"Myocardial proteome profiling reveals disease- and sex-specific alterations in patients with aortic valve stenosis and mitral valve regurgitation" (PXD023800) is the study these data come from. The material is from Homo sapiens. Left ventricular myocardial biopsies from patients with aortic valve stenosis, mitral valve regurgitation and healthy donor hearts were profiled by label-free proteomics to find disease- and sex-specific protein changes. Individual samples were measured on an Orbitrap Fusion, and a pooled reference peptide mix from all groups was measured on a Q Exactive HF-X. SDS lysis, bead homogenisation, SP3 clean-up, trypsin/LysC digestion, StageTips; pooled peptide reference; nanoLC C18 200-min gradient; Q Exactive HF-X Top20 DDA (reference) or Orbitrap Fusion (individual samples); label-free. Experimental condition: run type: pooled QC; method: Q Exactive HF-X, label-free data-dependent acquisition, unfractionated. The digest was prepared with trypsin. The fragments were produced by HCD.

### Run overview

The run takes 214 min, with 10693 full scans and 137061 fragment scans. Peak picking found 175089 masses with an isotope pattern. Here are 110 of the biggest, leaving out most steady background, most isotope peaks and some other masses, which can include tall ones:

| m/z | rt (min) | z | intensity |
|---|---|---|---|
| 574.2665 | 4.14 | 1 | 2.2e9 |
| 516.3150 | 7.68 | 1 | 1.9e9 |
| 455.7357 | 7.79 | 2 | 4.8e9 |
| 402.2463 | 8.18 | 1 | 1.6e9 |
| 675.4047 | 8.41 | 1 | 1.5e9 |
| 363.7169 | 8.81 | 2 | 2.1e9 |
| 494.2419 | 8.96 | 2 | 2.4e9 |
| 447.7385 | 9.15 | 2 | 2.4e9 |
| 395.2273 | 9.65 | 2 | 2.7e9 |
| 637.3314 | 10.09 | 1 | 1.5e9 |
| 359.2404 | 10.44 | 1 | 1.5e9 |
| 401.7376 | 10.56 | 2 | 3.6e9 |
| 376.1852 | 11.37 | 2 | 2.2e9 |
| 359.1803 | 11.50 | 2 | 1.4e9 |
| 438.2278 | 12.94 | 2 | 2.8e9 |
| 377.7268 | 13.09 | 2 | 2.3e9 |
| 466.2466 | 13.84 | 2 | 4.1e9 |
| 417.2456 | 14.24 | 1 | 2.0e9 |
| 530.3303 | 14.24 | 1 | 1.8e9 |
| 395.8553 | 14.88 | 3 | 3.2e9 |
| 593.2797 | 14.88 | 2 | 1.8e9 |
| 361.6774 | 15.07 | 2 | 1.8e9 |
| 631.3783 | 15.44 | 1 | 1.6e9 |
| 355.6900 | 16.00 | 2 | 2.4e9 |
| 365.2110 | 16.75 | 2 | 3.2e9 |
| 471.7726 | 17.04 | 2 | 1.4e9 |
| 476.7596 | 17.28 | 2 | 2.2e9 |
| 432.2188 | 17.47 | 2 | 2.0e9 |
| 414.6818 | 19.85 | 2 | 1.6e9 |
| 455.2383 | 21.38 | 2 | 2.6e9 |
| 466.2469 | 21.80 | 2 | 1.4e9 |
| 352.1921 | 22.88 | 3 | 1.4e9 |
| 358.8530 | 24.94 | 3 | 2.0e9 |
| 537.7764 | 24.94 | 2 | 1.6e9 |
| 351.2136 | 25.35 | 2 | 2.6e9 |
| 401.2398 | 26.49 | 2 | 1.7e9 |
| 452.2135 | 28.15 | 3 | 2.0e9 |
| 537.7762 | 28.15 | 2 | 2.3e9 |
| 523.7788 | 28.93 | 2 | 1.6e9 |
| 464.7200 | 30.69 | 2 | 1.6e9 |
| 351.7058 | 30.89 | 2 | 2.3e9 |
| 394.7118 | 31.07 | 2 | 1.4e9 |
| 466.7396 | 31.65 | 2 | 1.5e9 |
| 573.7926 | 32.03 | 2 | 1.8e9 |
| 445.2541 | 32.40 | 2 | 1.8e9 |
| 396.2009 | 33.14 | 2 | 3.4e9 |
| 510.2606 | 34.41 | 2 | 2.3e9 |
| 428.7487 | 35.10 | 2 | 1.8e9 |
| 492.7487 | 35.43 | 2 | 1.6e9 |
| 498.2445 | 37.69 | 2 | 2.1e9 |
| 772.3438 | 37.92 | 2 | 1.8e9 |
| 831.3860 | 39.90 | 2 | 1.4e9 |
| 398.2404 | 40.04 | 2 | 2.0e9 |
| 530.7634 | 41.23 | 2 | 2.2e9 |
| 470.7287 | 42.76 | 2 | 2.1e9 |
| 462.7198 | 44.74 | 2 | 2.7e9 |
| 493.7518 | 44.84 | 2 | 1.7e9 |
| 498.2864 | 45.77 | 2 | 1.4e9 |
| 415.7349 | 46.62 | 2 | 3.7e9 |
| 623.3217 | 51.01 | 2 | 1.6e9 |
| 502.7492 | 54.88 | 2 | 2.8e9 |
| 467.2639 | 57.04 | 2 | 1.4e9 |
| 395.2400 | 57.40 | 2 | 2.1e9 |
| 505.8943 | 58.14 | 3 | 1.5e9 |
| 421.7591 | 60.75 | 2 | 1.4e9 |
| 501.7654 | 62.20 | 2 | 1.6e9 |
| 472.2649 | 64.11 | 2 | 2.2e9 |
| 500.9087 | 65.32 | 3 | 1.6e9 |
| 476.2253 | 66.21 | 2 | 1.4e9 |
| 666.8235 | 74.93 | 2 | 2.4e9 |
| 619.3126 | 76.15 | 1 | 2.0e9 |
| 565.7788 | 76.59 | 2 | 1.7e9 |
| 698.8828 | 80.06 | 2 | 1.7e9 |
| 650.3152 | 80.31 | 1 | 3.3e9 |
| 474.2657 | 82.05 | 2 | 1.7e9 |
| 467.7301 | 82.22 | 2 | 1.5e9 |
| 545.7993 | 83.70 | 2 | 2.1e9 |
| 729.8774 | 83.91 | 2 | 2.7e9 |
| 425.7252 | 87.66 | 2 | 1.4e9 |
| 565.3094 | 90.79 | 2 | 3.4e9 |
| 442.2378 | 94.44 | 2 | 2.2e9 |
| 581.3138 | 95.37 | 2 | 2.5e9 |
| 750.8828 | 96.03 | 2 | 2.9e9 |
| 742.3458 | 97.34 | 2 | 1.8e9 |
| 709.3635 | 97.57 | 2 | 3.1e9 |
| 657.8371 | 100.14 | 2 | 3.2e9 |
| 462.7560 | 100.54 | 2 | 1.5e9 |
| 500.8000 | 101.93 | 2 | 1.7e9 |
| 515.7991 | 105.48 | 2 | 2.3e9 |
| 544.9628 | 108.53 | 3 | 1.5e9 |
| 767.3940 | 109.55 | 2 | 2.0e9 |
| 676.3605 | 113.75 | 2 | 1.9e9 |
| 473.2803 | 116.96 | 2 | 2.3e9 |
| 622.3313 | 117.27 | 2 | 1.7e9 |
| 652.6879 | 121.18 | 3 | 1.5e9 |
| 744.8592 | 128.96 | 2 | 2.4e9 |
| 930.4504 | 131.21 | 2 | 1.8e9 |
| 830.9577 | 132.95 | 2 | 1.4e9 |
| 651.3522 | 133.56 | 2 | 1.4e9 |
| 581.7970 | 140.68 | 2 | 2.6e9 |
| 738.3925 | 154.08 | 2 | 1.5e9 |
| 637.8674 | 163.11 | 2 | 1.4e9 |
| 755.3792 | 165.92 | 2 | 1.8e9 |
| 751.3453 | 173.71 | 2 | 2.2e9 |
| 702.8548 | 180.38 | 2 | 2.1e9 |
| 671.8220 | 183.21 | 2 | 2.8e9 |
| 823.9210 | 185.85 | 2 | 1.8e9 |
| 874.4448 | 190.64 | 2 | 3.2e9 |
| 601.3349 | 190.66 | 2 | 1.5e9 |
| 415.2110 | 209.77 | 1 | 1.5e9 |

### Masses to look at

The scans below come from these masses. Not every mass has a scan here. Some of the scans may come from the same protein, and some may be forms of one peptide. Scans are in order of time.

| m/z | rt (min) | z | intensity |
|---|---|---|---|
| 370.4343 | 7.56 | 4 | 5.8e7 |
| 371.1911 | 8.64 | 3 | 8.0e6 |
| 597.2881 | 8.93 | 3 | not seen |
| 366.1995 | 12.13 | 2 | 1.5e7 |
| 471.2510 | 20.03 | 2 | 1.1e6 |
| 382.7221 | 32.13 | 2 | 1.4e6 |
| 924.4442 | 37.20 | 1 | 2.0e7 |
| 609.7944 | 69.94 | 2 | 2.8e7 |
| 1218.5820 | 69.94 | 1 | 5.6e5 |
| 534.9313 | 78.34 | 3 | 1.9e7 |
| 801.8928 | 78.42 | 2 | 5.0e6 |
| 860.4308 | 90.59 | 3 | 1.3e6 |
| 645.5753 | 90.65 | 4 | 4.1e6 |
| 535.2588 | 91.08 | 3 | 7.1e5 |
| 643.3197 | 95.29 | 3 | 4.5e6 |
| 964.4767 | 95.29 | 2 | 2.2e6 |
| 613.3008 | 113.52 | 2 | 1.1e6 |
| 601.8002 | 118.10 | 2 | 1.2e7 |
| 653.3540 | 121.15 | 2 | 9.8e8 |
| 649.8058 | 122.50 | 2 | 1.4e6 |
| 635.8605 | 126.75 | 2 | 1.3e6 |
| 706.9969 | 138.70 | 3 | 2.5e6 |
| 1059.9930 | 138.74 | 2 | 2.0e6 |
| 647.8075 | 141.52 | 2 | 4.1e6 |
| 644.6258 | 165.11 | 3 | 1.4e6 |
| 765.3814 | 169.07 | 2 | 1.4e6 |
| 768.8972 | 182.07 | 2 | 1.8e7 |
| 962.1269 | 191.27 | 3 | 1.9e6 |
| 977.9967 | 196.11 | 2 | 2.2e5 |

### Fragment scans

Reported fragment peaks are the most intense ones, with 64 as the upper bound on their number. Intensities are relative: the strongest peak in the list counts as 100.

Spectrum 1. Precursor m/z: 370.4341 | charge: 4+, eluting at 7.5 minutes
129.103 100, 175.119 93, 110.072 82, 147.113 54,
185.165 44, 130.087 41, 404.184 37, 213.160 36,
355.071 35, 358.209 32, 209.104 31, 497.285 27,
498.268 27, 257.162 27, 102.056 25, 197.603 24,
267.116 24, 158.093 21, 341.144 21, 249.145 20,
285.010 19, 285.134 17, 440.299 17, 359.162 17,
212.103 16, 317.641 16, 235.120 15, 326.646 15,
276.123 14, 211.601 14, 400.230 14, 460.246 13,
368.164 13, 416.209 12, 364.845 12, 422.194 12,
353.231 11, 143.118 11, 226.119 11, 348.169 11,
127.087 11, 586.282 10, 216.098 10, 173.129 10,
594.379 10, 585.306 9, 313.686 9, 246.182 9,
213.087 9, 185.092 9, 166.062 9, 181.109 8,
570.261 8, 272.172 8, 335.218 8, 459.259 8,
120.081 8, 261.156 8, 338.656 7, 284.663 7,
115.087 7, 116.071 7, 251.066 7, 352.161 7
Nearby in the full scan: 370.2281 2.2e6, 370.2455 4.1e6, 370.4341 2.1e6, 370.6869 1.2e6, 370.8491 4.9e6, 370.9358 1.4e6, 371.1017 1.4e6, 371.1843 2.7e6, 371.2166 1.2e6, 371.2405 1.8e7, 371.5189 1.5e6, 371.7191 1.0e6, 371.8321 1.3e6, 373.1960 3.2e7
Likeliest peptide: VAHPQDPHHPSEK
Confidence: possible, 60%
Runners-up: -
From: Actin-binding LIM protein 1 (ABLIM1, O14639), if the peptide is right
Fragment matches: E immonium at 102.056, H immonium at 110.072, y1-H2O at 129.103, y1-NH3 at 130.087, a2 at 143.118, y1 at 147.113, y7^2 at 416.209, y4 at 460.246, y10^2 at 586.282

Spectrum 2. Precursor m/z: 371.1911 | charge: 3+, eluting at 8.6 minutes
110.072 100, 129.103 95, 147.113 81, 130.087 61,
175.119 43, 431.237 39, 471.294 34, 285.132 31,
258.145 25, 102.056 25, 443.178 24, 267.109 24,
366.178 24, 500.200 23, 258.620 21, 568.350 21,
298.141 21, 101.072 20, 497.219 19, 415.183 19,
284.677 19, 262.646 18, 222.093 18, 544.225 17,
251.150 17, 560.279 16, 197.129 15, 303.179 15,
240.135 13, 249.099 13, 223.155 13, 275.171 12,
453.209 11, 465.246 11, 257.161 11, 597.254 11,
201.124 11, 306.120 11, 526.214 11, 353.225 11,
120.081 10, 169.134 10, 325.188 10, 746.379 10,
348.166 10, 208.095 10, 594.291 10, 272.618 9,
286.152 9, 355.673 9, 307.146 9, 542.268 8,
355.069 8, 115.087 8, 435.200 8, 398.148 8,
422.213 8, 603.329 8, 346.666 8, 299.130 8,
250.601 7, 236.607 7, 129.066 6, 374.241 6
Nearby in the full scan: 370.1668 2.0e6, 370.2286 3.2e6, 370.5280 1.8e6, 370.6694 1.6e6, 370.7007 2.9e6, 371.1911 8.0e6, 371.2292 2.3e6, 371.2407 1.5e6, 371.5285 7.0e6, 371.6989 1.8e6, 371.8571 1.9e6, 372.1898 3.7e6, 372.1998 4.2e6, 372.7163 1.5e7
Likeliest peptide: VEHSVEGAQR
Confidence: probable, 90%
Runners-up: -
From: Junctophilin-2 (JPH2, Q9BR39)
Fragment matches: Q immonium at 101.072, E immonium at 102.056, H immonium at 110.072, y1 at 175.119, a2 at 201.124, y2-NH3 at 286.152, y2 at 303.179, b3-H2O at 348.166, b3 at 366.178, y4 at 431.237, b4-H2O at 435.200, b4 at 453.209, y5-H2O at 542.268, y5 at 560.279, y7 at 746.379

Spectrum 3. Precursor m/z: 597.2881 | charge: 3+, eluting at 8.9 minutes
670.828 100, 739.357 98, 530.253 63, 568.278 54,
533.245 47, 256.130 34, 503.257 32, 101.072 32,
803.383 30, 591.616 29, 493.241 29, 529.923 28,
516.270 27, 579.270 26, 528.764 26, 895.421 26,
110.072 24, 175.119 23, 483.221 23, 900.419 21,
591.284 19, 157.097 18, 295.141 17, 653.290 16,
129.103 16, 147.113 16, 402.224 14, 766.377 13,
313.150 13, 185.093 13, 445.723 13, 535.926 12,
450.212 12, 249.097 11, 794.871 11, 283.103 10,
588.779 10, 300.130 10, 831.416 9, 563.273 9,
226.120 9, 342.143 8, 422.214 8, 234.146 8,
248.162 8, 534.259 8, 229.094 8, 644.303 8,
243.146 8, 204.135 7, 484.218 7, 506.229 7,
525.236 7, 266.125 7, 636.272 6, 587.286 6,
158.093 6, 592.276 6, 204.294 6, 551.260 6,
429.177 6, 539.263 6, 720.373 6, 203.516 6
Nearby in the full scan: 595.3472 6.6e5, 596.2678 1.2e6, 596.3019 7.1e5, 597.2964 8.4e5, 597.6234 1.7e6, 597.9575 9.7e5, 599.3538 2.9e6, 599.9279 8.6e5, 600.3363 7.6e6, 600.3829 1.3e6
Likeliest peptide: SPQHFHRPGNEPSSGR
Confidence: probable, 90%
Runners-up: -
From: Actin-binding LIM protein 1 (ABLIM1, O14639)
Fragment matches: Q immonium at 101.072, H immonium at 110.072, a2 at 157.097, y1-NH3 at 158.093, y1 at 175.119, b2 at 185.093, int. PQ at 226.120, int. QH at 266.125, b3-H2O at 295.141, b3 at 313.150, a4 at 422.214, b7^2 at 445.723, b4 at 450.212, y13^3 at 493.241, y5 at 503.257, y10^2 at 528.764, y14^3 at 535.926, y15^3 at 568.278, b5-H2O at 579.270, y11-NH3^2 at 588.779, parent-H2O^3 at 591.284, parent-NH3^3 at 591.616, b11^2 at 644.303, y12^2 at 670.828, y13^2 at 739.357, y14-NH3^2 at 794.871, y14^2 at 803.383, y9 at 900.419
Likely also present: NGQEIQM[Oxidation]SGSK/2 at m/z 597.78, with y1 at 147.113, y2 at 234.146, b3 at 300.130, b4 at 429.177, y5 at 525.236, y6 at 653.290, y7 at 766.377, y8 at 895.421

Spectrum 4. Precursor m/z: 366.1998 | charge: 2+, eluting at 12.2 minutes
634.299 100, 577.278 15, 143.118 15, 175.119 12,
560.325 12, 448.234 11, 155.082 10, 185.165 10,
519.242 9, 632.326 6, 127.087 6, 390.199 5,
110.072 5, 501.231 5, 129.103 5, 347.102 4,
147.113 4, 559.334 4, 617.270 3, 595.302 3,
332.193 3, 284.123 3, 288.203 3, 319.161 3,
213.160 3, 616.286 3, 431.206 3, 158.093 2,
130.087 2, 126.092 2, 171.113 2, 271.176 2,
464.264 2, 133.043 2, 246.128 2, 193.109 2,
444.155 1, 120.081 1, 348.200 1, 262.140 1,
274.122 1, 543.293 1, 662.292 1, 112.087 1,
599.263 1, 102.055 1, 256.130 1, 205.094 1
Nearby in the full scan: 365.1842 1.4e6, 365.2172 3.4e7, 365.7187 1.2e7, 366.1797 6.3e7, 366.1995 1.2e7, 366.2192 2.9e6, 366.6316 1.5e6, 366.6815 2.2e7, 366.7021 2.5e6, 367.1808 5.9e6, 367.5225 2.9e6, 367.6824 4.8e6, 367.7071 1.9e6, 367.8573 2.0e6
Likeliest peptide: VLEAGDK
Confidence: confident, 99%
Runners-up: -
From: Actin-binding LIM protein 1 (ABLIM1, O14639)
Fragment matches: E immonium at 102.055, y1-H2O at 129.103, y1-NH3 at 130.087, y1 at 147.113, a2 at 185.165, b2 at 213.160, y2 at 262.140, y3 at 319.161, y4 at 390.199, y5-H2O at 501.231, y5 at 519.242, y6 at 632.326

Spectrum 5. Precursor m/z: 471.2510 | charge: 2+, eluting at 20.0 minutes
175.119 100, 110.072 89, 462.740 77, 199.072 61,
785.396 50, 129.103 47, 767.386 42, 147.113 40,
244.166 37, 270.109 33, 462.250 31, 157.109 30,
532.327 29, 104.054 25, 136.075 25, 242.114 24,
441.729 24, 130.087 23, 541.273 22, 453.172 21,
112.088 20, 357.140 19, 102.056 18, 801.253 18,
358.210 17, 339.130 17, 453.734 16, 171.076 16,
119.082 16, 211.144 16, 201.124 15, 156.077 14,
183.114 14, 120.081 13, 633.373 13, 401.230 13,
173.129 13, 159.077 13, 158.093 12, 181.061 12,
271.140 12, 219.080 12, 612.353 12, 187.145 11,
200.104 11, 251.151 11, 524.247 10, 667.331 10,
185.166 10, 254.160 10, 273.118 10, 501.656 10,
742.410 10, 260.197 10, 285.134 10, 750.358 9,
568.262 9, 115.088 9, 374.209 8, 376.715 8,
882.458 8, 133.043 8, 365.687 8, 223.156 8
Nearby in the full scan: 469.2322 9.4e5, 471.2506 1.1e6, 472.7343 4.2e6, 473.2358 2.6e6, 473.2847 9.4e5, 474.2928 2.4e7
Likeliest peptide: RPFPPGDR
Confidence: confident, 98%
Runners-up: -
From: Actin-binding LIM protein 1 (ABLIM1, O14639)
Fragment matches: R-NH3 immonium at 112.088, F immonium at 120.081, y1-H2O at 157.109, y1-NH3 at 158.093, y1 at 175.119, b2 at 254.160, int. PGD at 270.109, y5^2 at 271.140, y2-NH3 at 273.118, b3 at 401.230, parent-H2O^2 at 462.250, parent-NH3^2 at 462.740, y5-NH3 at 524.247, y5 at 541.273, b7-NH3 at 750.358, b7 at 767.386, y7 at 785.396

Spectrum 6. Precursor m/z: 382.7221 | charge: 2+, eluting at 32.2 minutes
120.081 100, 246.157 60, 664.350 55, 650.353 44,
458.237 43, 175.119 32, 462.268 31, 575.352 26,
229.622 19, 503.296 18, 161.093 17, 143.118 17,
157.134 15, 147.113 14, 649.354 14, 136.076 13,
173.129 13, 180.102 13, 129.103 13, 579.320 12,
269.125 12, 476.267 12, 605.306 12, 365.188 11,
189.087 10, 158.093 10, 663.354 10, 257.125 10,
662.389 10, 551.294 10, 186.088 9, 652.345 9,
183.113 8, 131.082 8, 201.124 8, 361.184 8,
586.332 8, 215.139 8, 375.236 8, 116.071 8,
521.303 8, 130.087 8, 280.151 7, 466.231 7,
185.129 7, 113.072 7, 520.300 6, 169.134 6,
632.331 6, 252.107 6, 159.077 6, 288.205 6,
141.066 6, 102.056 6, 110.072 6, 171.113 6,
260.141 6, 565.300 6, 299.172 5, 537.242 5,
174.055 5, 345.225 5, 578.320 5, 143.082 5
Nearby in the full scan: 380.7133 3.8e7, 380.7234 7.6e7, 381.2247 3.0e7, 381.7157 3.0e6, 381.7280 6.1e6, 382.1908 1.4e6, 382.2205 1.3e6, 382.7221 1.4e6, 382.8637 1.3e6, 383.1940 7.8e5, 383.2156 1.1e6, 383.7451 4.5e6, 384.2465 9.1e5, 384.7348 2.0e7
Likeliest peptide: TSLSSLR isolated at M+1
Confidence: confident, 98%
Runners-up: -
From: Junctophilin-2 (JPH2, Q9BR39)
Fragment matches: y1-NH3 at 158.093, a2 at 161.093, y1 at 175.119, b2 at 189.087, y2 at 288.205, y3 at 375.236, y4 at 462.268, y5 at 575.352, y6 at 662.389

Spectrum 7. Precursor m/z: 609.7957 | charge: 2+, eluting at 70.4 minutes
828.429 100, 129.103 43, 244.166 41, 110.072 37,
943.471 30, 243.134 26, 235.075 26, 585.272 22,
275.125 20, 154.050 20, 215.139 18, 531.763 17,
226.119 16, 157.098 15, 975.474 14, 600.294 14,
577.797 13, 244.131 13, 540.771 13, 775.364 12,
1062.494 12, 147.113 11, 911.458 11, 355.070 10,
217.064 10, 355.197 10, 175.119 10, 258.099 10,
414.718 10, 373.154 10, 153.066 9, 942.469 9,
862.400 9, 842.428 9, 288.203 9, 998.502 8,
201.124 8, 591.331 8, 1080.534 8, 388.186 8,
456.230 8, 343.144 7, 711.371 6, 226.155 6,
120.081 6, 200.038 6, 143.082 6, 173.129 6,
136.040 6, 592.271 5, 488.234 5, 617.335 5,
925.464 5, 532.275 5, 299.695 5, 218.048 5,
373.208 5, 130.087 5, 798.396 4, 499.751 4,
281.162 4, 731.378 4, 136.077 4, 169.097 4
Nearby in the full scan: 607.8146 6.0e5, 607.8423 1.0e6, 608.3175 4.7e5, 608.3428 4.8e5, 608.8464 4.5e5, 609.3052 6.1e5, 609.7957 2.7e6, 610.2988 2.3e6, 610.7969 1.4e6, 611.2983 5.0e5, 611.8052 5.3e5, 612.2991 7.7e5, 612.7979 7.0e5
Likeliest peptide: GVSM[Oxidation]PNMLEPK
Confidence: confident, 99%
Runners-up: -
From: Actin-binding LIM protein 1 (ABLIM1, O14639)
Fragment matches: a2 at 129.103, y1-NH3 at 130.087, y1 at 147.113, b2 at 157.098, b3-H2O at 226.119, y2-H2O at 226.155, b3 at 244.131, y2 at 244.166, int. PNM at 343.144, y3-H2O at 355.197, b4-H2O at 373.154, y3 at 373.208, y7^2 at 414.718, int. PNML at 456.230, y8^2 at 488.234, parent-CH4SO^2 at 577.797, int. PNMLE at 585.272, y5 at 617.335, y6 at 731.378, y7 at 828.429, y8 at 975.474, y9-CH4SO at 998.502, y9 at 1062.494

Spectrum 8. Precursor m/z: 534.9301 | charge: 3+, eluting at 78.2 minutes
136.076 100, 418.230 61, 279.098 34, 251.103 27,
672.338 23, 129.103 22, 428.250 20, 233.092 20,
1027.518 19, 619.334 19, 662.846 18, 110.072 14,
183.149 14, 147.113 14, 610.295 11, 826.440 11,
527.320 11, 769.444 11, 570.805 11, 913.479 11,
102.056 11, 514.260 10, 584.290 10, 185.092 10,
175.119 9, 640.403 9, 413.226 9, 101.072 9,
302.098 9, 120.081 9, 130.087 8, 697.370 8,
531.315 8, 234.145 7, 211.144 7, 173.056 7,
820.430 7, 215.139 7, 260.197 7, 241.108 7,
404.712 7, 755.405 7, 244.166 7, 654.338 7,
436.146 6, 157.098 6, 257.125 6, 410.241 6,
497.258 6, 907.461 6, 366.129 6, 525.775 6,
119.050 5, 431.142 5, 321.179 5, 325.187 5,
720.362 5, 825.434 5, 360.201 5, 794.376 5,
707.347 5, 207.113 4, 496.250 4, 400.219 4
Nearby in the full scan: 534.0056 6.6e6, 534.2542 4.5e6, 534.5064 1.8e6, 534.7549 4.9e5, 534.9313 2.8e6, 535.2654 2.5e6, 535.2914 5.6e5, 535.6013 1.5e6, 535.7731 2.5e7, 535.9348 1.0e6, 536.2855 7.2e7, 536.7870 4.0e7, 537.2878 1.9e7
Likeliest peptide: YDSPINSASHIPSSK
Confidence: confident, 99%
Runners-up: -
From: Actin-binding LIM protein 1 (ABLIM1, O14639)
Fragment matches: H immonium at 110.072, y1-H2O at 129.103, y1-NH3 at 130.087, Y immonium at 136.076, y1 at 147.113, int. SP-CO at 157.098, int. PI-CO at 183.149, int. SP at 185.092, int. PI at 211.144, y2 at 234.145, a2 at 251.103, b2 at 279.098, y3 at 321.179, int. PIN at 325.187, b3 at 366.129, y4-H2O at 400.219, y12^3 at 413.226, y4 at 418.230, y10^2 at 514.260, y5 at 531.315, y11^2 at 570.805, y12^2 at 619.334, y13-NH3^2 at 654.338, y13^2 at 662.846, y14^2 at 720.362, y7 at 755.405, y8 at 826.440, y9 at 913.479, y10 at 1027.518
Likely also present: KMEGDLNEM[Oxidation]EIQLSHANR/4 at m/z 533.50, with y1 at 175.119, y3 at 360.201, y4 at 497.258, y5 at 584.290, y6 at 697.370, y7 at 825.434

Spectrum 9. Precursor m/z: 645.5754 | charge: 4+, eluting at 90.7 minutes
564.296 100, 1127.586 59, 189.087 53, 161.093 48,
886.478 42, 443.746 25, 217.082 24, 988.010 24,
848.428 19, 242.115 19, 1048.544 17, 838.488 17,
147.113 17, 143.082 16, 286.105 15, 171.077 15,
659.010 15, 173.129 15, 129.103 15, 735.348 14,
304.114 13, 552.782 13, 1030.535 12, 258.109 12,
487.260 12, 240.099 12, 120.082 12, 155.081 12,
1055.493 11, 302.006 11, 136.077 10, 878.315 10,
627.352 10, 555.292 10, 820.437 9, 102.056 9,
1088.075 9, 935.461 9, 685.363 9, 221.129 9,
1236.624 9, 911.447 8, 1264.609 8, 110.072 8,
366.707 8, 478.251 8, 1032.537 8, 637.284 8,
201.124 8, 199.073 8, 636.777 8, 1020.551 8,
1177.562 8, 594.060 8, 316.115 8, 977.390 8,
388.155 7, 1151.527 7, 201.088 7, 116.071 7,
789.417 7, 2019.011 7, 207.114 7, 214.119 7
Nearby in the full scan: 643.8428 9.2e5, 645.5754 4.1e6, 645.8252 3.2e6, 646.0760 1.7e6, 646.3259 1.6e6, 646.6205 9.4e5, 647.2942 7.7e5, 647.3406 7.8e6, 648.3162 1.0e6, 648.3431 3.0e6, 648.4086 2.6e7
Likeliest peptide: TSSESIYSRPGSSIPGSPGHTIYAK
Confidence: probable, 90%
Runners-up: -
From: Actin-binding LIM protein 1 (ABLIM1, O14639)
Fragment matches: E immonium at 102.056, H immonium at 110.072, y1-H2O at 129.103, Y immonium at 136.077, y1 at 147.113, int. PG at 155.081, a2 at 161.093, b2-H2O at 171.077, b2 at 189.087, int. SE-H2O at 199.073, y2-NH3 at 201.124, int. SE at 217.082, int. PGS at 242.115, b3-H2O at 258.109, int. SSE-H2O at 286.105, int. SSE at 304.114, y6^2 at 366.707, y8^2 at 443.746, y9-H2O^2 at 478.251, y9^2 at 487.260, y11-H2O^2 at 555.292, y11^2 at 564.296, y19^3 at 659.010, y7 at 789.417, y8 at 886.478, y19^2 at 988.010, y10 at 1030.535, y21^2 at 1088.075, y11 at 1127.586

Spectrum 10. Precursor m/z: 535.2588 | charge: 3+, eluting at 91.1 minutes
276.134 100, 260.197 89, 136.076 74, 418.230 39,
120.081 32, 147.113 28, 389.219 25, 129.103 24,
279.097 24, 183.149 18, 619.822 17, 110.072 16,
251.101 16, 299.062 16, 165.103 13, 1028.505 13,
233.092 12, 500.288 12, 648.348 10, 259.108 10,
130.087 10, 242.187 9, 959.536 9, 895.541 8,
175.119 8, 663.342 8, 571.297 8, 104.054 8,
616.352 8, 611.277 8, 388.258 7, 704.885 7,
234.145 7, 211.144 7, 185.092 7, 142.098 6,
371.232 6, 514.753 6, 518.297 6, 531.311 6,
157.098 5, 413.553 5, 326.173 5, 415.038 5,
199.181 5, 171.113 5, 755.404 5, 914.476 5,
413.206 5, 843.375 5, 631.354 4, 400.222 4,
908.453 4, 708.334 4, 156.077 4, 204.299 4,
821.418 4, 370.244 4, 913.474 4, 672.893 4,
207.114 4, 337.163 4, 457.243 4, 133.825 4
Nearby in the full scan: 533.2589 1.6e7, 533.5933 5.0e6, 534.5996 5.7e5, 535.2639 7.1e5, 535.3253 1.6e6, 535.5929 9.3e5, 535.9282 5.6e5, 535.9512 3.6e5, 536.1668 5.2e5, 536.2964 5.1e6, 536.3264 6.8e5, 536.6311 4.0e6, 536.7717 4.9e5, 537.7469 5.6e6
Against scan 8, this peptide measures about 0.99 Da heavier. Shared peaks include scan 8's b2, y1, y2, y4, y5, y7 and y9. Moved by the same mass, divided by the ion's charge: that scan's y10 to 1028.505, y10^2 to 514.753, y11^2 to 571.297, y12^2 to 619.822, y12^3 to 413.553.
Likeliest peptide: YDSPIN[Deamidated]SASHIPSSK
Confidence: confident, 99%
Runners-up: -
From: Actin-binding LIM protein 1 (ABLIM1, O14639)
Fragment matches: H immonium at 110.072, y1-H2O at 129.103, y1-NH3 at 130.087, Y immonium at 136.076, y1 at 147.113, y2 at 234.145, a2 at 251.101, b2 at 279.097, y6-NH3^2 at 326.173, y4-H2O at 400.222, int. DSPI at 413.206, y12^3 at 413.553, y4 at 418.230, y9^2 at 457.243, y10^2 at 514.753, y5 at 531.311, y11^2 at 571.297, y12^2 at 619.822, y13^2 at 663.342, y7 at 755.404, y9 at 913.474, y9 13C at 914.476, y10 at 1028.505

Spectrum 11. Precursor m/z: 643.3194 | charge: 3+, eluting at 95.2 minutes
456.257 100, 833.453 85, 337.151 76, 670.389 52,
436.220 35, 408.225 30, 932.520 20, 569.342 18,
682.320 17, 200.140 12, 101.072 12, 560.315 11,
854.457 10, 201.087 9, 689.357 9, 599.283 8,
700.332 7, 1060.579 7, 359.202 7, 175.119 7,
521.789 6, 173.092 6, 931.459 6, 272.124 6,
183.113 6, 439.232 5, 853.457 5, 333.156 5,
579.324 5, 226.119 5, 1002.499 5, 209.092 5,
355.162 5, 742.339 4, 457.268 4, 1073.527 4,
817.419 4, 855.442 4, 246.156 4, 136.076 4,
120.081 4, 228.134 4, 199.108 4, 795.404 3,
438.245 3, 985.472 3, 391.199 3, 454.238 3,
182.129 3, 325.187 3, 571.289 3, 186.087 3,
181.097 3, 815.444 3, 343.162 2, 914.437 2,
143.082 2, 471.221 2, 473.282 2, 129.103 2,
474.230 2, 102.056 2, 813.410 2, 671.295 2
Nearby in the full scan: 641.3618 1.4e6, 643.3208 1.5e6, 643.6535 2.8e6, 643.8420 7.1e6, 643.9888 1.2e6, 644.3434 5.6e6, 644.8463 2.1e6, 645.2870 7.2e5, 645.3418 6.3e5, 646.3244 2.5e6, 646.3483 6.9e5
Likeliest peptide: AEAAEQAALAANQESNIAR
Confidence: confident, 99%
Runners-up: -
From: Junctophilin-2 (JPH2, Q9BR39)
Fragment matches: Q immonium at 101.072, E immonium at 102.056, a2 at 173.092, y1 at 175.119, b2 at 201.087, y2 at 246.156, b3 at 272.124, b4 at 343.162, y4-NH3 at 456.257, y4 at 473.282, y5 at 560.315, b7 at 671.295, y6 at 689.357, b8 at 742.339, y7 at 817.419, y8-NH3 at 914.437, y8 at 931.459, y9-NH3 at 985.472, y9 at 1002.499, y10 at 1073.527
Likely also present: EPQVYTLPPSR/2 at m/z 643.84, with b3 at 355.162, y3 at 359.202, y5 at 569.342, y6 at 670.389, y7 at 833.453, y8 at 932.520, y9 at 1060.579

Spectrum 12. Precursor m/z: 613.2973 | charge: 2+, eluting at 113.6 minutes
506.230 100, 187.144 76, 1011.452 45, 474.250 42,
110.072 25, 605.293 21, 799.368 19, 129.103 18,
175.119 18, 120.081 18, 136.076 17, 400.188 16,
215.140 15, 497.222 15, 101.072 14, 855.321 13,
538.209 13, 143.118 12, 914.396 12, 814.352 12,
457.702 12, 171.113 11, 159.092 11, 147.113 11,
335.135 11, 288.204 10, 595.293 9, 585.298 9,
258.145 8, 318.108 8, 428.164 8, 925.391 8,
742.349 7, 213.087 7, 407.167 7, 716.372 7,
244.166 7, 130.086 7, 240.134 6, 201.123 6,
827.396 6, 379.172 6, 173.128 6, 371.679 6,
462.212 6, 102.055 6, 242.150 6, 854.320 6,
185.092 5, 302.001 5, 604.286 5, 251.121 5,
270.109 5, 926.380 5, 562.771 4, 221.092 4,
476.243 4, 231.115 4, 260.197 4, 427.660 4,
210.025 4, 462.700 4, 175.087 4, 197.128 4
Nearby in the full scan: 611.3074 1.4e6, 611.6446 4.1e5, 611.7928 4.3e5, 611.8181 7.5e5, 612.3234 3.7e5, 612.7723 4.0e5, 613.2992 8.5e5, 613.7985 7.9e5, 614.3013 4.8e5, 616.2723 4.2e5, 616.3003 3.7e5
Likeliest peptide: TLPDGHMPAMR
Confidence: confident, 99%
Runners-up: -
From: Actin-binding LIM protein 1 (ABLIM1, O14639)
Fragment matches: H immonium at 110.072, y1 at 175.119, int. PD-CO at 185.092, a2 at 187.144, b2-H2O at 197.128, int. PD at 213.087, b2 at 215.140, int. PDG at 270.109, y6^2 at 371.679, y7^2 at 400.188, int. PDGH at 407.167, y8^2 at 457.702, y4 at 474.250, y9-H2O^2 at 497.222, y9^2 at 506.230, int. PDGHM at 538.209, y10^2 at 562.771, parent-H2O^2 at 604.286, y5 at 605.293, y6 at 742.349, y7 at 799.368, y8 at 914.396, y9 at 1011.452

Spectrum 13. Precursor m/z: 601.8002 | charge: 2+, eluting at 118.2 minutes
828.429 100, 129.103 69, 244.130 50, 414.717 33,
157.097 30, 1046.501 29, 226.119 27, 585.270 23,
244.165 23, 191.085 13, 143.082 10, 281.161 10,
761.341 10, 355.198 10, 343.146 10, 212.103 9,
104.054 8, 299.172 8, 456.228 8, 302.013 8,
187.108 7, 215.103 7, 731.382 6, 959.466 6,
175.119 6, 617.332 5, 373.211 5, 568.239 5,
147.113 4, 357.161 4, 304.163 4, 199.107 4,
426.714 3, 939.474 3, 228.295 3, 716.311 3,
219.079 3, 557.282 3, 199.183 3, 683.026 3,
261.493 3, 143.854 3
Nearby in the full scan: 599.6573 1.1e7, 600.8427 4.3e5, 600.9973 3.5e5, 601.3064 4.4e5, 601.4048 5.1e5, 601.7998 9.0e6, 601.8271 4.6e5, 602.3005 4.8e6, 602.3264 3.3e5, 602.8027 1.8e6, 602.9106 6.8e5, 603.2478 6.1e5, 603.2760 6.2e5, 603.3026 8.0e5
Relative to scan 7, the neutral mass is about 15.99 Da lighter. Shared peaks include that scan's b3, y1, y2, y3, y5, y6, y7 and y7^2. Moved by the same mass: that scan's y8 to 959.466, y9 to 1046.501.
Likeliest peptide: GVSMPNMLEPK
Confidence: confident, 99%
Runners-up: -
From: Actin-binding LIM protein 1 (ABLIM1, O14639)
Fragment matches: M immonium at 104.054, a2 at 129.103, y1 at 147.113, b2 at 157.097, int. VS at 187.108, int. SM-CO at 191.085, int. PN at 212.103, int. SM at 219.079, b3-H2O at 226.119, b3 at 244.130, y2 at 244.165, int. MPN at 343.146, y3-H2O at 355.198, b4-H2O at 357.161, y3 at 373.211, y7^2 at 414.717, int. PNML at 456.228, int. PNMLE at 585.270, y5 at 617.332, y6 at 731.382, y7 at 828.429, y8 at 959.466, y9 at 1046.501

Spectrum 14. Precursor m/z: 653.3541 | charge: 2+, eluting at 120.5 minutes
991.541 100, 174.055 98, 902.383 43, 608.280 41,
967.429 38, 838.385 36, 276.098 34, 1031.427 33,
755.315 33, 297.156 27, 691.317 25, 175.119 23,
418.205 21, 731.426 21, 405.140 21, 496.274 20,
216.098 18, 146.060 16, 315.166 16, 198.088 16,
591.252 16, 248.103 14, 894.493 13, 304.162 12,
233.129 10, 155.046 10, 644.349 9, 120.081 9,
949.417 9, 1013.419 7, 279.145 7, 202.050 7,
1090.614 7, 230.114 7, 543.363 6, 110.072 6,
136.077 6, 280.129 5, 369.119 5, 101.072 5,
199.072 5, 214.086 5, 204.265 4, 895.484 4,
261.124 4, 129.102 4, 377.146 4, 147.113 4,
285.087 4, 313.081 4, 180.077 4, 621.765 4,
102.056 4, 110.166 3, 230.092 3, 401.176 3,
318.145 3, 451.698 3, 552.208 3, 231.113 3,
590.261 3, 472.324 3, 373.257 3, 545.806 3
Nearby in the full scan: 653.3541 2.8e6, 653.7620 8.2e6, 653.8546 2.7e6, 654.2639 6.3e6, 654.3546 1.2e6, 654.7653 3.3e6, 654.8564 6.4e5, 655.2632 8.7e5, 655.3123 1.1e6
Likeliest peptide: QSVPYGMAVVVR
Confidence: confident, 99%
Runners-up: -
From: Junctophilin-2 (JPH2, Q9BR39)
Fragment matches: a1 at 101.072, Y immonium at 136.077, y1 at 175.119, b2-H2O at 198.088, b2-NH3 at 199.072, b2 at 216.098, b3-H2O at 297.156, b3 at 315.166, int. PYG at 318.145, y3 at 373.257, y4 at 472.324, y9^2 at 496.274, y5 at 543.363, y10^2 at 545.806, parent-H2O^2 at 644.349, y7 at 731.426, y8 at 894.493, y9 at 991.541, y10 at 1090.614

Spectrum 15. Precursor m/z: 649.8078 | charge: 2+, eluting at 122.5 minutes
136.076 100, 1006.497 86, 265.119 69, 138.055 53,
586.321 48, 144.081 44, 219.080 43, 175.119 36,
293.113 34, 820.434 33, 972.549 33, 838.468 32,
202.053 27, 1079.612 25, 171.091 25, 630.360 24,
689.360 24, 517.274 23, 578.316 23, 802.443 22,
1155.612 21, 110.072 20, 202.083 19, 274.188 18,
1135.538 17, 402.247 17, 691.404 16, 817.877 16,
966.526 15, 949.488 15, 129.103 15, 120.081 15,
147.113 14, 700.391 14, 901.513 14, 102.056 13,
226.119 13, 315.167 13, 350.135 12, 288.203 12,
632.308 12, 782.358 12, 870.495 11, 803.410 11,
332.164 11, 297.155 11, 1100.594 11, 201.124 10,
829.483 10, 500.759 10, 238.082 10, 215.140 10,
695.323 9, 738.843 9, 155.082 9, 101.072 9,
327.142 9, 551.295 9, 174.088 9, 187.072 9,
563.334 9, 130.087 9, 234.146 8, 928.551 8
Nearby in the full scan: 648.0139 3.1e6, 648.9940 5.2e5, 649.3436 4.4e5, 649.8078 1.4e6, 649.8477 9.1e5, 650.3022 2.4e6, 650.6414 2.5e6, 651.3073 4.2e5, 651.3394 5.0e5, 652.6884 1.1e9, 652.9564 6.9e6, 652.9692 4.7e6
Likeliest peptide: YEGEW[Trp->Kynurenin]LDNLR
Confidence: probable, 90%
Runners-up: -
From: Junctophilin-2 (JPH2, Q9BR39)
Fragment matches: E immonium at 102.056, Y immonium at 136.076, y1 at 175.119, a2 at 265.119, y2 at 288.203, b2 at 293.113, b3 at 350.135, y3 at 402.247, y4 at 517.274, y5 at 630.360, y6-NH3 at 803.410, y6 at 820.434, y8 at 1006.497, y9 at 1135.538

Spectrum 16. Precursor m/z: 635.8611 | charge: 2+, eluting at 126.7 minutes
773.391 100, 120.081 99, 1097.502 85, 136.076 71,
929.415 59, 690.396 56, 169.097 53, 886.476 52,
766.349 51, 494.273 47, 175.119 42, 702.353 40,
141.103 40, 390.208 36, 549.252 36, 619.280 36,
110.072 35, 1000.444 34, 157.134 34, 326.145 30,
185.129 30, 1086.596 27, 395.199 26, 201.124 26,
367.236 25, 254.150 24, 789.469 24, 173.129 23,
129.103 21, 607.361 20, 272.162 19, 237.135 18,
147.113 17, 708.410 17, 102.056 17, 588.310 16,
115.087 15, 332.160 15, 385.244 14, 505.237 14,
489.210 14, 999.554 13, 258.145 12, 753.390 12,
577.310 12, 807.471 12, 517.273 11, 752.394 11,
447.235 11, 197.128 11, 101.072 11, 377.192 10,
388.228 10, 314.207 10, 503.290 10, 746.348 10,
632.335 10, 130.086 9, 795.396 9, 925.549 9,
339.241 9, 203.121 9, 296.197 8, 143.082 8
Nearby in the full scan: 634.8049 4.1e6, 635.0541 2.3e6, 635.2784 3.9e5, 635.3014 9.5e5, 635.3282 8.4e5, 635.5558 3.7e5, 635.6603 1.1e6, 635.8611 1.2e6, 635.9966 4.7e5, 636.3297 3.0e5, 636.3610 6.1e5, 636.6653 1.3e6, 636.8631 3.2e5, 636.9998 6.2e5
Likeliest peptide: ALSLLANAEAAAR
Confidence: confident, 99%
Runners-up: -
From: Junctophilin-2 (JPH2, Q9BR39)
Fragment matches: E immonium at 102.056, a2 at 157.134, y1 at 175.119, b2 at 185.129, b3-H2O at 254.150, b3 at 272.162, int. LSL-H2O at 296.197, int. LSL at 314.207, b4-H2O at 367.236, b4 at 385.244, y4 at 388.228, y5 at 517.273, y6 at 588.310, y7 at 702.353, y8 at 773.391, y9 at 886.476, y10 at 999.554, y11 at 1086.596

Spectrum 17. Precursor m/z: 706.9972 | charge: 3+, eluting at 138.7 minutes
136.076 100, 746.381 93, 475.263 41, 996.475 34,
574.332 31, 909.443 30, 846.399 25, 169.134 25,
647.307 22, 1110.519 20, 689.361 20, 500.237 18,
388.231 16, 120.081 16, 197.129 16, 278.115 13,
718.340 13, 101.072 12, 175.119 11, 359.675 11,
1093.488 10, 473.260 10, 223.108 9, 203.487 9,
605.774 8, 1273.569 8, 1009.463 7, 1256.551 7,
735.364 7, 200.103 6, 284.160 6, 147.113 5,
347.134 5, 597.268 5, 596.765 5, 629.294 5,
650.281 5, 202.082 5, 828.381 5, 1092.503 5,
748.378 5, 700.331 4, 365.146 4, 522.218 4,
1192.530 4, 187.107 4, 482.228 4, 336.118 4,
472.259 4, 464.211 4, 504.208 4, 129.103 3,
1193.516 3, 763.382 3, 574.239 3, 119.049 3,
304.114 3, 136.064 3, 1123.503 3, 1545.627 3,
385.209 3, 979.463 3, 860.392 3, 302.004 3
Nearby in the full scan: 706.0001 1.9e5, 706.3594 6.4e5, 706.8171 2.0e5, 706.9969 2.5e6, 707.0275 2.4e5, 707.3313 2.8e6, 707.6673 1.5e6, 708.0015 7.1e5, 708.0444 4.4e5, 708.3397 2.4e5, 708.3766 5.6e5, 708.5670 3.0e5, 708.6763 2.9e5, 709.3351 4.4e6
Likeliest peptide: PVSTDFAQYNSYGDVSGGVR
Confidence: confident, 99%
Runners-up: -
From: Actin-binding LIM protein 1 (ABLIM1, O14639)
Fragment matches: Q immonium at 101.072, F immonium at 120.081, Y immonium at 136.076, a2 at 169.134, y1 at 175.119, int. VS at 187.107, b2 at 197.129, int. AQ at 200.103, int. NS at 202.082, int. YN at 278.115, b3 at 284.160, int. STD at 304.114, int. YGD at 336.118, int. YNS-H2O at 347.134, int. YNS at 365.146, b4 at 385.209, y4 at 388.231, y5 at 475.263, b5-H2O at 482.228, b5 at 500.237, y6 at 574.332, b6-H2O at 629.294, b6 at 647.307, y7 at 689.361, b7-H2O at 700.331, b7 at 718.340, y8 at 746.381, b8 at 846.399, y9 at 909.443, y10 at 996.475, b9 at 1009.463, y11-H2O at 1092.503, y11-NH3 at 1093.488, y11 at 1110.519, b10 at 1123.503, b11-H2O at 1192.530, b11-NH3 at 1193.516, y12-NH3 at 1256.551

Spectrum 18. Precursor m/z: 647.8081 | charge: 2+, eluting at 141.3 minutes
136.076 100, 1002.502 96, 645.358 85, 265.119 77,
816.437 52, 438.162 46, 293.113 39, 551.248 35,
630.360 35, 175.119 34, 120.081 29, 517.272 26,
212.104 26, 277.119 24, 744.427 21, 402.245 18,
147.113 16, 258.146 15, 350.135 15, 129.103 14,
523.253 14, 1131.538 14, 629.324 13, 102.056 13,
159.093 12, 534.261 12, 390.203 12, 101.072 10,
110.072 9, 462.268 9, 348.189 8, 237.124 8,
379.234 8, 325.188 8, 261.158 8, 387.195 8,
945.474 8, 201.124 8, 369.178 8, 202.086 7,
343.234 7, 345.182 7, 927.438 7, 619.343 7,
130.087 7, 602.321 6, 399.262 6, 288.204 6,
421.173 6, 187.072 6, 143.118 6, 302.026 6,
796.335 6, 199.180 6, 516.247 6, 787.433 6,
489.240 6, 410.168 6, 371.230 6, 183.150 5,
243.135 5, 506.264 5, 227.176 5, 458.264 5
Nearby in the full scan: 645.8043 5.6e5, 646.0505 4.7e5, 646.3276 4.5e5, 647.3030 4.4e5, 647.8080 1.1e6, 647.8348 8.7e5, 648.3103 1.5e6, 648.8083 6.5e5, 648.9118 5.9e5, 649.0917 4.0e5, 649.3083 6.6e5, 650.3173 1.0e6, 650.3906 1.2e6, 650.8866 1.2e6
Relative to scan 15, the neutral mass is about 4.00 Da lighter. Recurring here: scan 15's b2, b3, y1, y2, y3, y4 and y5. Shifted by that mass: scan 15's y6 to 816.437, y8 to 1002.502, y9 to 1131.538.
Likeliest peptide: YEGEWLDNLR
Confidence: confident, 99%
Runners-up: -
From: Junctophilin-2 (JPH2, Q9BR39)
Fragment matches: E immonium at 102.056, Y immonium at 136.076, W immonium at 159.093, y1 at 175.119, int. EG at 187.072, a2 at 265.119, y2 at 288.204, b2 at 293.113, b3 at 350.135, y3 at 402.245, y4 at 517.272, y5 at 630.360, y6 at 816.437, y7 at 945.474, y8 at 1002.502, y9 at 1131.538

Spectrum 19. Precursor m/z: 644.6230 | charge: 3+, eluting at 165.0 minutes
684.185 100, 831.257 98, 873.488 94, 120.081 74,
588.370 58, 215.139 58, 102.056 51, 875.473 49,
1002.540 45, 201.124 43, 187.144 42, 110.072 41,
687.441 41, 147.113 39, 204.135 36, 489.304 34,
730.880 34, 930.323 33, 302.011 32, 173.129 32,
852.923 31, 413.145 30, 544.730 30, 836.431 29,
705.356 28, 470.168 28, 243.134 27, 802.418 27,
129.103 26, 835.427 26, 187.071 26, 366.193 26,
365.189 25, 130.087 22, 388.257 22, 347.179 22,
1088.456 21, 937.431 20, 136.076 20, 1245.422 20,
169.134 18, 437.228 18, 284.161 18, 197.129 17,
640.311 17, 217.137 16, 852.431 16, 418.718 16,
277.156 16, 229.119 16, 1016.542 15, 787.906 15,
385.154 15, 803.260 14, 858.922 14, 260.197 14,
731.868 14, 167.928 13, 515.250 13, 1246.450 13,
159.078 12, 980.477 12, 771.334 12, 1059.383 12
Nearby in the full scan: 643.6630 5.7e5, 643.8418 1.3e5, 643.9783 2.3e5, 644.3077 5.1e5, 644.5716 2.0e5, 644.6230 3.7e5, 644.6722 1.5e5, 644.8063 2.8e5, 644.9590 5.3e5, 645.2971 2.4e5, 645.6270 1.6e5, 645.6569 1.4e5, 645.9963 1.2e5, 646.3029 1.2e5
Likeliest peptide: C[Pyro-carbamidomethyl]HGC[Carbamidomethyl]GEFVEGEVVTALGK
Confidence: unlikely, 35%
Runners-up: -
From: Actin-binding LIM protein 1 (ABLIM1, O14639), if the peptide is right
Fragment matches: E immonium at 102.056, H immonium at 110.072, F immonium at 120.081, y1-H2O at 129.103, y1-NH3 at 130.087, y1 at 147.113, int. GE-CO at 159.078, int. VT-CO at 173.129, int. GE at 187.071, int. VT at 201.124, y2 at 204.135, int. VE at 229.119, y4 at 388.257, y5 at 489.304, y6 at 588.370, b6 at 684.185, y7 at 687.441, a7 at 803.260, b7 at 831.257, y9 at 873.488, b8 at 930.323, y10 at 1002.540, b9 at 1059.383, b11 at 1245.422

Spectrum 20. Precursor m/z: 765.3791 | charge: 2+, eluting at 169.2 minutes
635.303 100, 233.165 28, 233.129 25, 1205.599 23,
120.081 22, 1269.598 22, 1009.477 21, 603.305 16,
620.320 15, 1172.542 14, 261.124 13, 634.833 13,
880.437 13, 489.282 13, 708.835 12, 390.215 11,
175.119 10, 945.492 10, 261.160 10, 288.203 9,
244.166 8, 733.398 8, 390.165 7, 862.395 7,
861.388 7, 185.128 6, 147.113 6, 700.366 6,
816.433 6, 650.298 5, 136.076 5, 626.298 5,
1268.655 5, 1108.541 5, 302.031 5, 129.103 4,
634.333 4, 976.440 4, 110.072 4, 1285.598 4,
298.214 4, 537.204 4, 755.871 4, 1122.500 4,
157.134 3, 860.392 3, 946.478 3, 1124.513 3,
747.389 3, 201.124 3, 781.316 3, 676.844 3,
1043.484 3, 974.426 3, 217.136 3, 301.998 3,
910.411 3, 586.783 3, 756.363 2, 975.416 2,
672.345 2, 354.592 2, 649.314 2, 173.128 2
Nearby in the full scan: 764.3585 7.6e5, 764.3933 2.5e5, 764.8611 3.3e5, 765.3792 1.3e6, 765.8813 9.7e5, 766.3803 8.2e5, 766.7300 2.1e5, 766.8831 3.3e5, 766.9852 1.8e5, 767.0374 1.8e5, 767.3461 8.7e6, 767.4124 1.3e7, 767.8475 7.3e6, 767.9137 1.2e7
Likeliest peptide: IFPYEM[Oxidation]LMVTNR
Confidence: confident, 99%
Runners-up: -
From: Actin-binding LIM protein 1 (ABLIM1, O14639)
Fragment matches: F immonium at 120.081, Y immonium at 136.076, int. VT-CO at 173.128, y1 at 175.119, int. VT at 201.124, int. PY-CO at 233.129, a2 at 233.165, int. PY at 261.124, b2 at 261.160, int. PYE at 390.165, y3 at 390.215, y4 at 489.282, int. PYEM[Oxidation] at 537.204, y9^2 at 586.783, y10-CH4SO^2 at 603.305, y5 at 620.320, y10-H2O^2 at 626.298, y10^2 at 635.303, y11^2 at 708.835, y6 at 733.398, parent-H2O^2 at 756.363, y7 at 880.437, y8 at 1009.477, y9-CH4SO at 1108.541, y9 at 1172.542, y10-CH4SO at 1205.599, y10 at 1269.598

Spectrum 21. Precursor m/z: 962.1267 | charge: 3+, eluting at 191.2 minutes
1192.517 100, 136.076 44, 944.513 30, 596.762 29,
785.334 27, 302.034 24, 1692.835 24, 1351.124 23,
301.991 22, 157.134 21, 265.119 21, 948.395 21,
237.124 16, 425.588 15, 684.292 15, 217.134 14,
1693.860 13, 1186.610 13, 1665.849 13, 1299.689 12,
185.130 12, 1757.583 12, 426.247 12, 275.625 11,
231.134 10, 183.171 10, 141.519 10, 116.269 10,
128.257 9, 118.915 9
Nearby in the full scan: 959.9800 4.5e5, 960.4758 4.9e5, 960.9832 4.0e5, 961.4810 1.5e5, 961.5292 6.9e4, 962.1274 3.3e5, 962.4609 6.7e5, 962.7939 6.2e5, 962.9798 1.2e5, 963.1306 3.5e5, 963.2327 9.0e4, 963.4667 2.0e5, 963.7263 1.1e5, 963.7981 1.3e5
Likeliest peptide: AIYDIERPDLITYEPFYTSGYDDK
Confidence: probable, 90%
Runners-up: -
From: Actin-binding LIM protein 1 (ABLIM1, O14639)
Fragment matches: Y immonium at 136.076, a2 at 157.134, b2 at 185.130, int. TY-CO at 237.124, int. TY at 265.119, y10^2 at 596.762, y6 at 684.292, y7 at 785.334, y8 at 948.395, b10 at 1186.610, y10 at 1192.517, b11 at 1299.689, b14 at 1692.835

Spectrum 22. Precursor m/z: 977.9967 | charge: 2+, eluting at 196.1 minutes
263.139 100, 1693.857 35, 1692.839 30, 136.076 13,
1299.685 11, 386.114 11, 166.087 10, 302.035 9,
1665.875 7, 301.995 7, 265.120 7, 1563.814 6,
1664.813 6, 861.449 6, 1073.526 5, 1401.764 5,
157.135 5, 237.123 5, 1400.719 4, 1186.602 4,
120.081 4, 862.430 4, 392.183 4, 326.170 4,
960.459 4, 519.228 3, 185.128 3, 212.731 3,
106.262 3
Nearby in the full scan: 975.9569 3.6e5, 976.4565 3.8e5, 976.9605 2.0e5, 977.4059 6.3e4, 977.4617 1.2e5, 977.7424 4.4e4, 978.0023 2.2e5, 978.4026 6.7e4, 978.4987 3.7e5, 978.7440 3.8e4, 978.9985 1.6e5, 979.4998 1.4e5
Compared with scan 21, the neutral mass is about 929.38 Da lighter. Recurring here: scan 21's b2, b10, b11 and b14. Shifted by that mass: scan 21's y10 to 263.139 (y2 here).
Likeliest peptide: AIYDIERPDLITYEPF
Confidence: confident, 99%
Runners-up: -
From: Actin-binding LIM protein 1 (ABLIM1, O14639)
Fragment matches: F immonium at 120.081, Y immonium at 136.076, a2 at 157.135, y1 at 166.087, b2 at 185.128, int. TY-CO at 237.123, y2 at 263.139, int. TY at 265.120, int. PDL at 326.170, y3 at 392.183, b7 at 861.449, b9 at 1073.526, b10 at 1186.602, b11 at 1299.685, b12 at 1400.719, b13 at 1563.814, b14 at 1692.839

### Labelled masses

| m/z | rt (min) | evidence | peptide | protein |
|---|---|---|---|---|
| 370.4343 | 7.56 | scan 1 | VAHPQDPHHPSEK (uncertain) | ABLIM1, if the peptide is right |
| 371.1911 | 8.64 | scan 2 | VEHSVEGAQR | JPH2 |
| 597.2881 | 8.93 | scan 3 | SPQHFHRPGNEPSSGR | ABLIM1 |
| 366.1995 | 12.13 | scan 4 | VLEAGDK | ABLIM1 |
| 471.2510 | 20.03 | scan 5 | RPFPPGDR | ABLIM1 |
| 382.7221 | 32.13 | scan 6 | TSLSSLR isolated at M+1 | JPH2 |
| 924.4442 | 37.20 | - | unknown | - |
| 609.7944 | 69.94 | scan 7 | GVSM[Oxidation]PNMLEPK | ABLIM1 |
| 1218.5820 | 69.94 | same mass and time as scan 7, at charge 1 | GVSM[Oxidation]PNMLEPK | ABLIM1 |
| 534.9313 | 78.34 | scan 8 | YDSPINSASHIPSSK | ABLIM1 |
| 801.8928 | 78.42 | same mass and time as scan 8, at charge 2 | YDSPINSASHIPSSK | ABLIM1 |
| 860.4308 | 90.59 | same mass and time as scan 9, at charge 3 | TSSESIYSRPGSSIPGSPGHTIYAK | ABLIM1 |
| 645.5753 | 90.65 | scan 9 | TSSESIYSRPGSSIPGSPGHTIYAK | ABLIM1 |
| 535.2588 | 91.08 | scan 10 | YDSPIN[Deamidated]SASHIPSSK | ABLIM1 |
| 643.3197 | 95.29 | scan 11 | AEAAEQAALAANQESNIAR | JPH2 |
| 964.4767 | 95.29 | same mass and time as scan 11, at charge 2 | AEAAEQAALAANQESNIAR | JPH2 |
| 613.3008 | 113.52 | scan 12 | TLPDGHMPAMR | ABLIM1 |
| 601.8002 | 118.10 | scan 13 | GVSMPNMLEPK | ABLIM1 |
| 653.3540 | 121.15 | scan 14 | QSVPYGMAVVVR | JPH2 |
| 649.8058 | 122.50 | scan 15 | YEGEW[Trp->Kynurenin]LDNLR | JPH2 |
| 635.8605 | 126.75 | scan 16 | ALSLLANAEAAAR | JPH2 |
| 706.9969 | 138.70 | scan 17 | PVSTDFAQYNSYGDVSGGVR | ABLIM1 |
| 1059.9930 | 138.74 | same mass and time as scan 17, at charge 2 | PVSTDFAQYNSYGDVSGGVR | ABLIM1 |
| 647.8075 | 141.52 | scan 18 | YEGEWLDNLR | JPH2 |
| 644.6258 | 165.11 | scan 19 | C[Pyro-carbamidomethyl]HGC[Carbamidomethyl]GEFVEGEVVTALGK (only a guess) | ABLIM1, if the peptide is right |
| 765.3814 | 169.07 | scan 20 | IFPYEM[Oxidation]LMVTNR | ABLIM1 |
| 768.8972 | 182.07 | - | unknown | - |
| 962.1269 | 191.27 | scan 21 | AIYDIERPDLITYEPFYTSGYDDK | ABLIM1 |
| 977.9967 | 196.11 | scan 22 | AIYDIERPDLITYEPF | ABLIM1 |

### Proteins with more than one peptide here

- Scans 2, 6, 11, 14, 15, 16 and 18: 6 peptides of Junctophilin-2 (JPH2, Q9BR39). These scans cover residues 145-156, 161-167, 201-213, 314-323, 366-375 and 398-416 of its 696 residues.
- Scans 3, 4, 5, 7, 8, 9, 10, 12, 13, 17, 20, 21 and 22: 11 peptides of Actin-binding LIM protein 1 (ABLIM1, O14639). These scans cover residues 189-196, 296-302, 351-375, 394-417, 473-488, 638-652, 667-686, 690-700 and 704-726 of its 778 residues. Scans 1 and 19 may belong here too.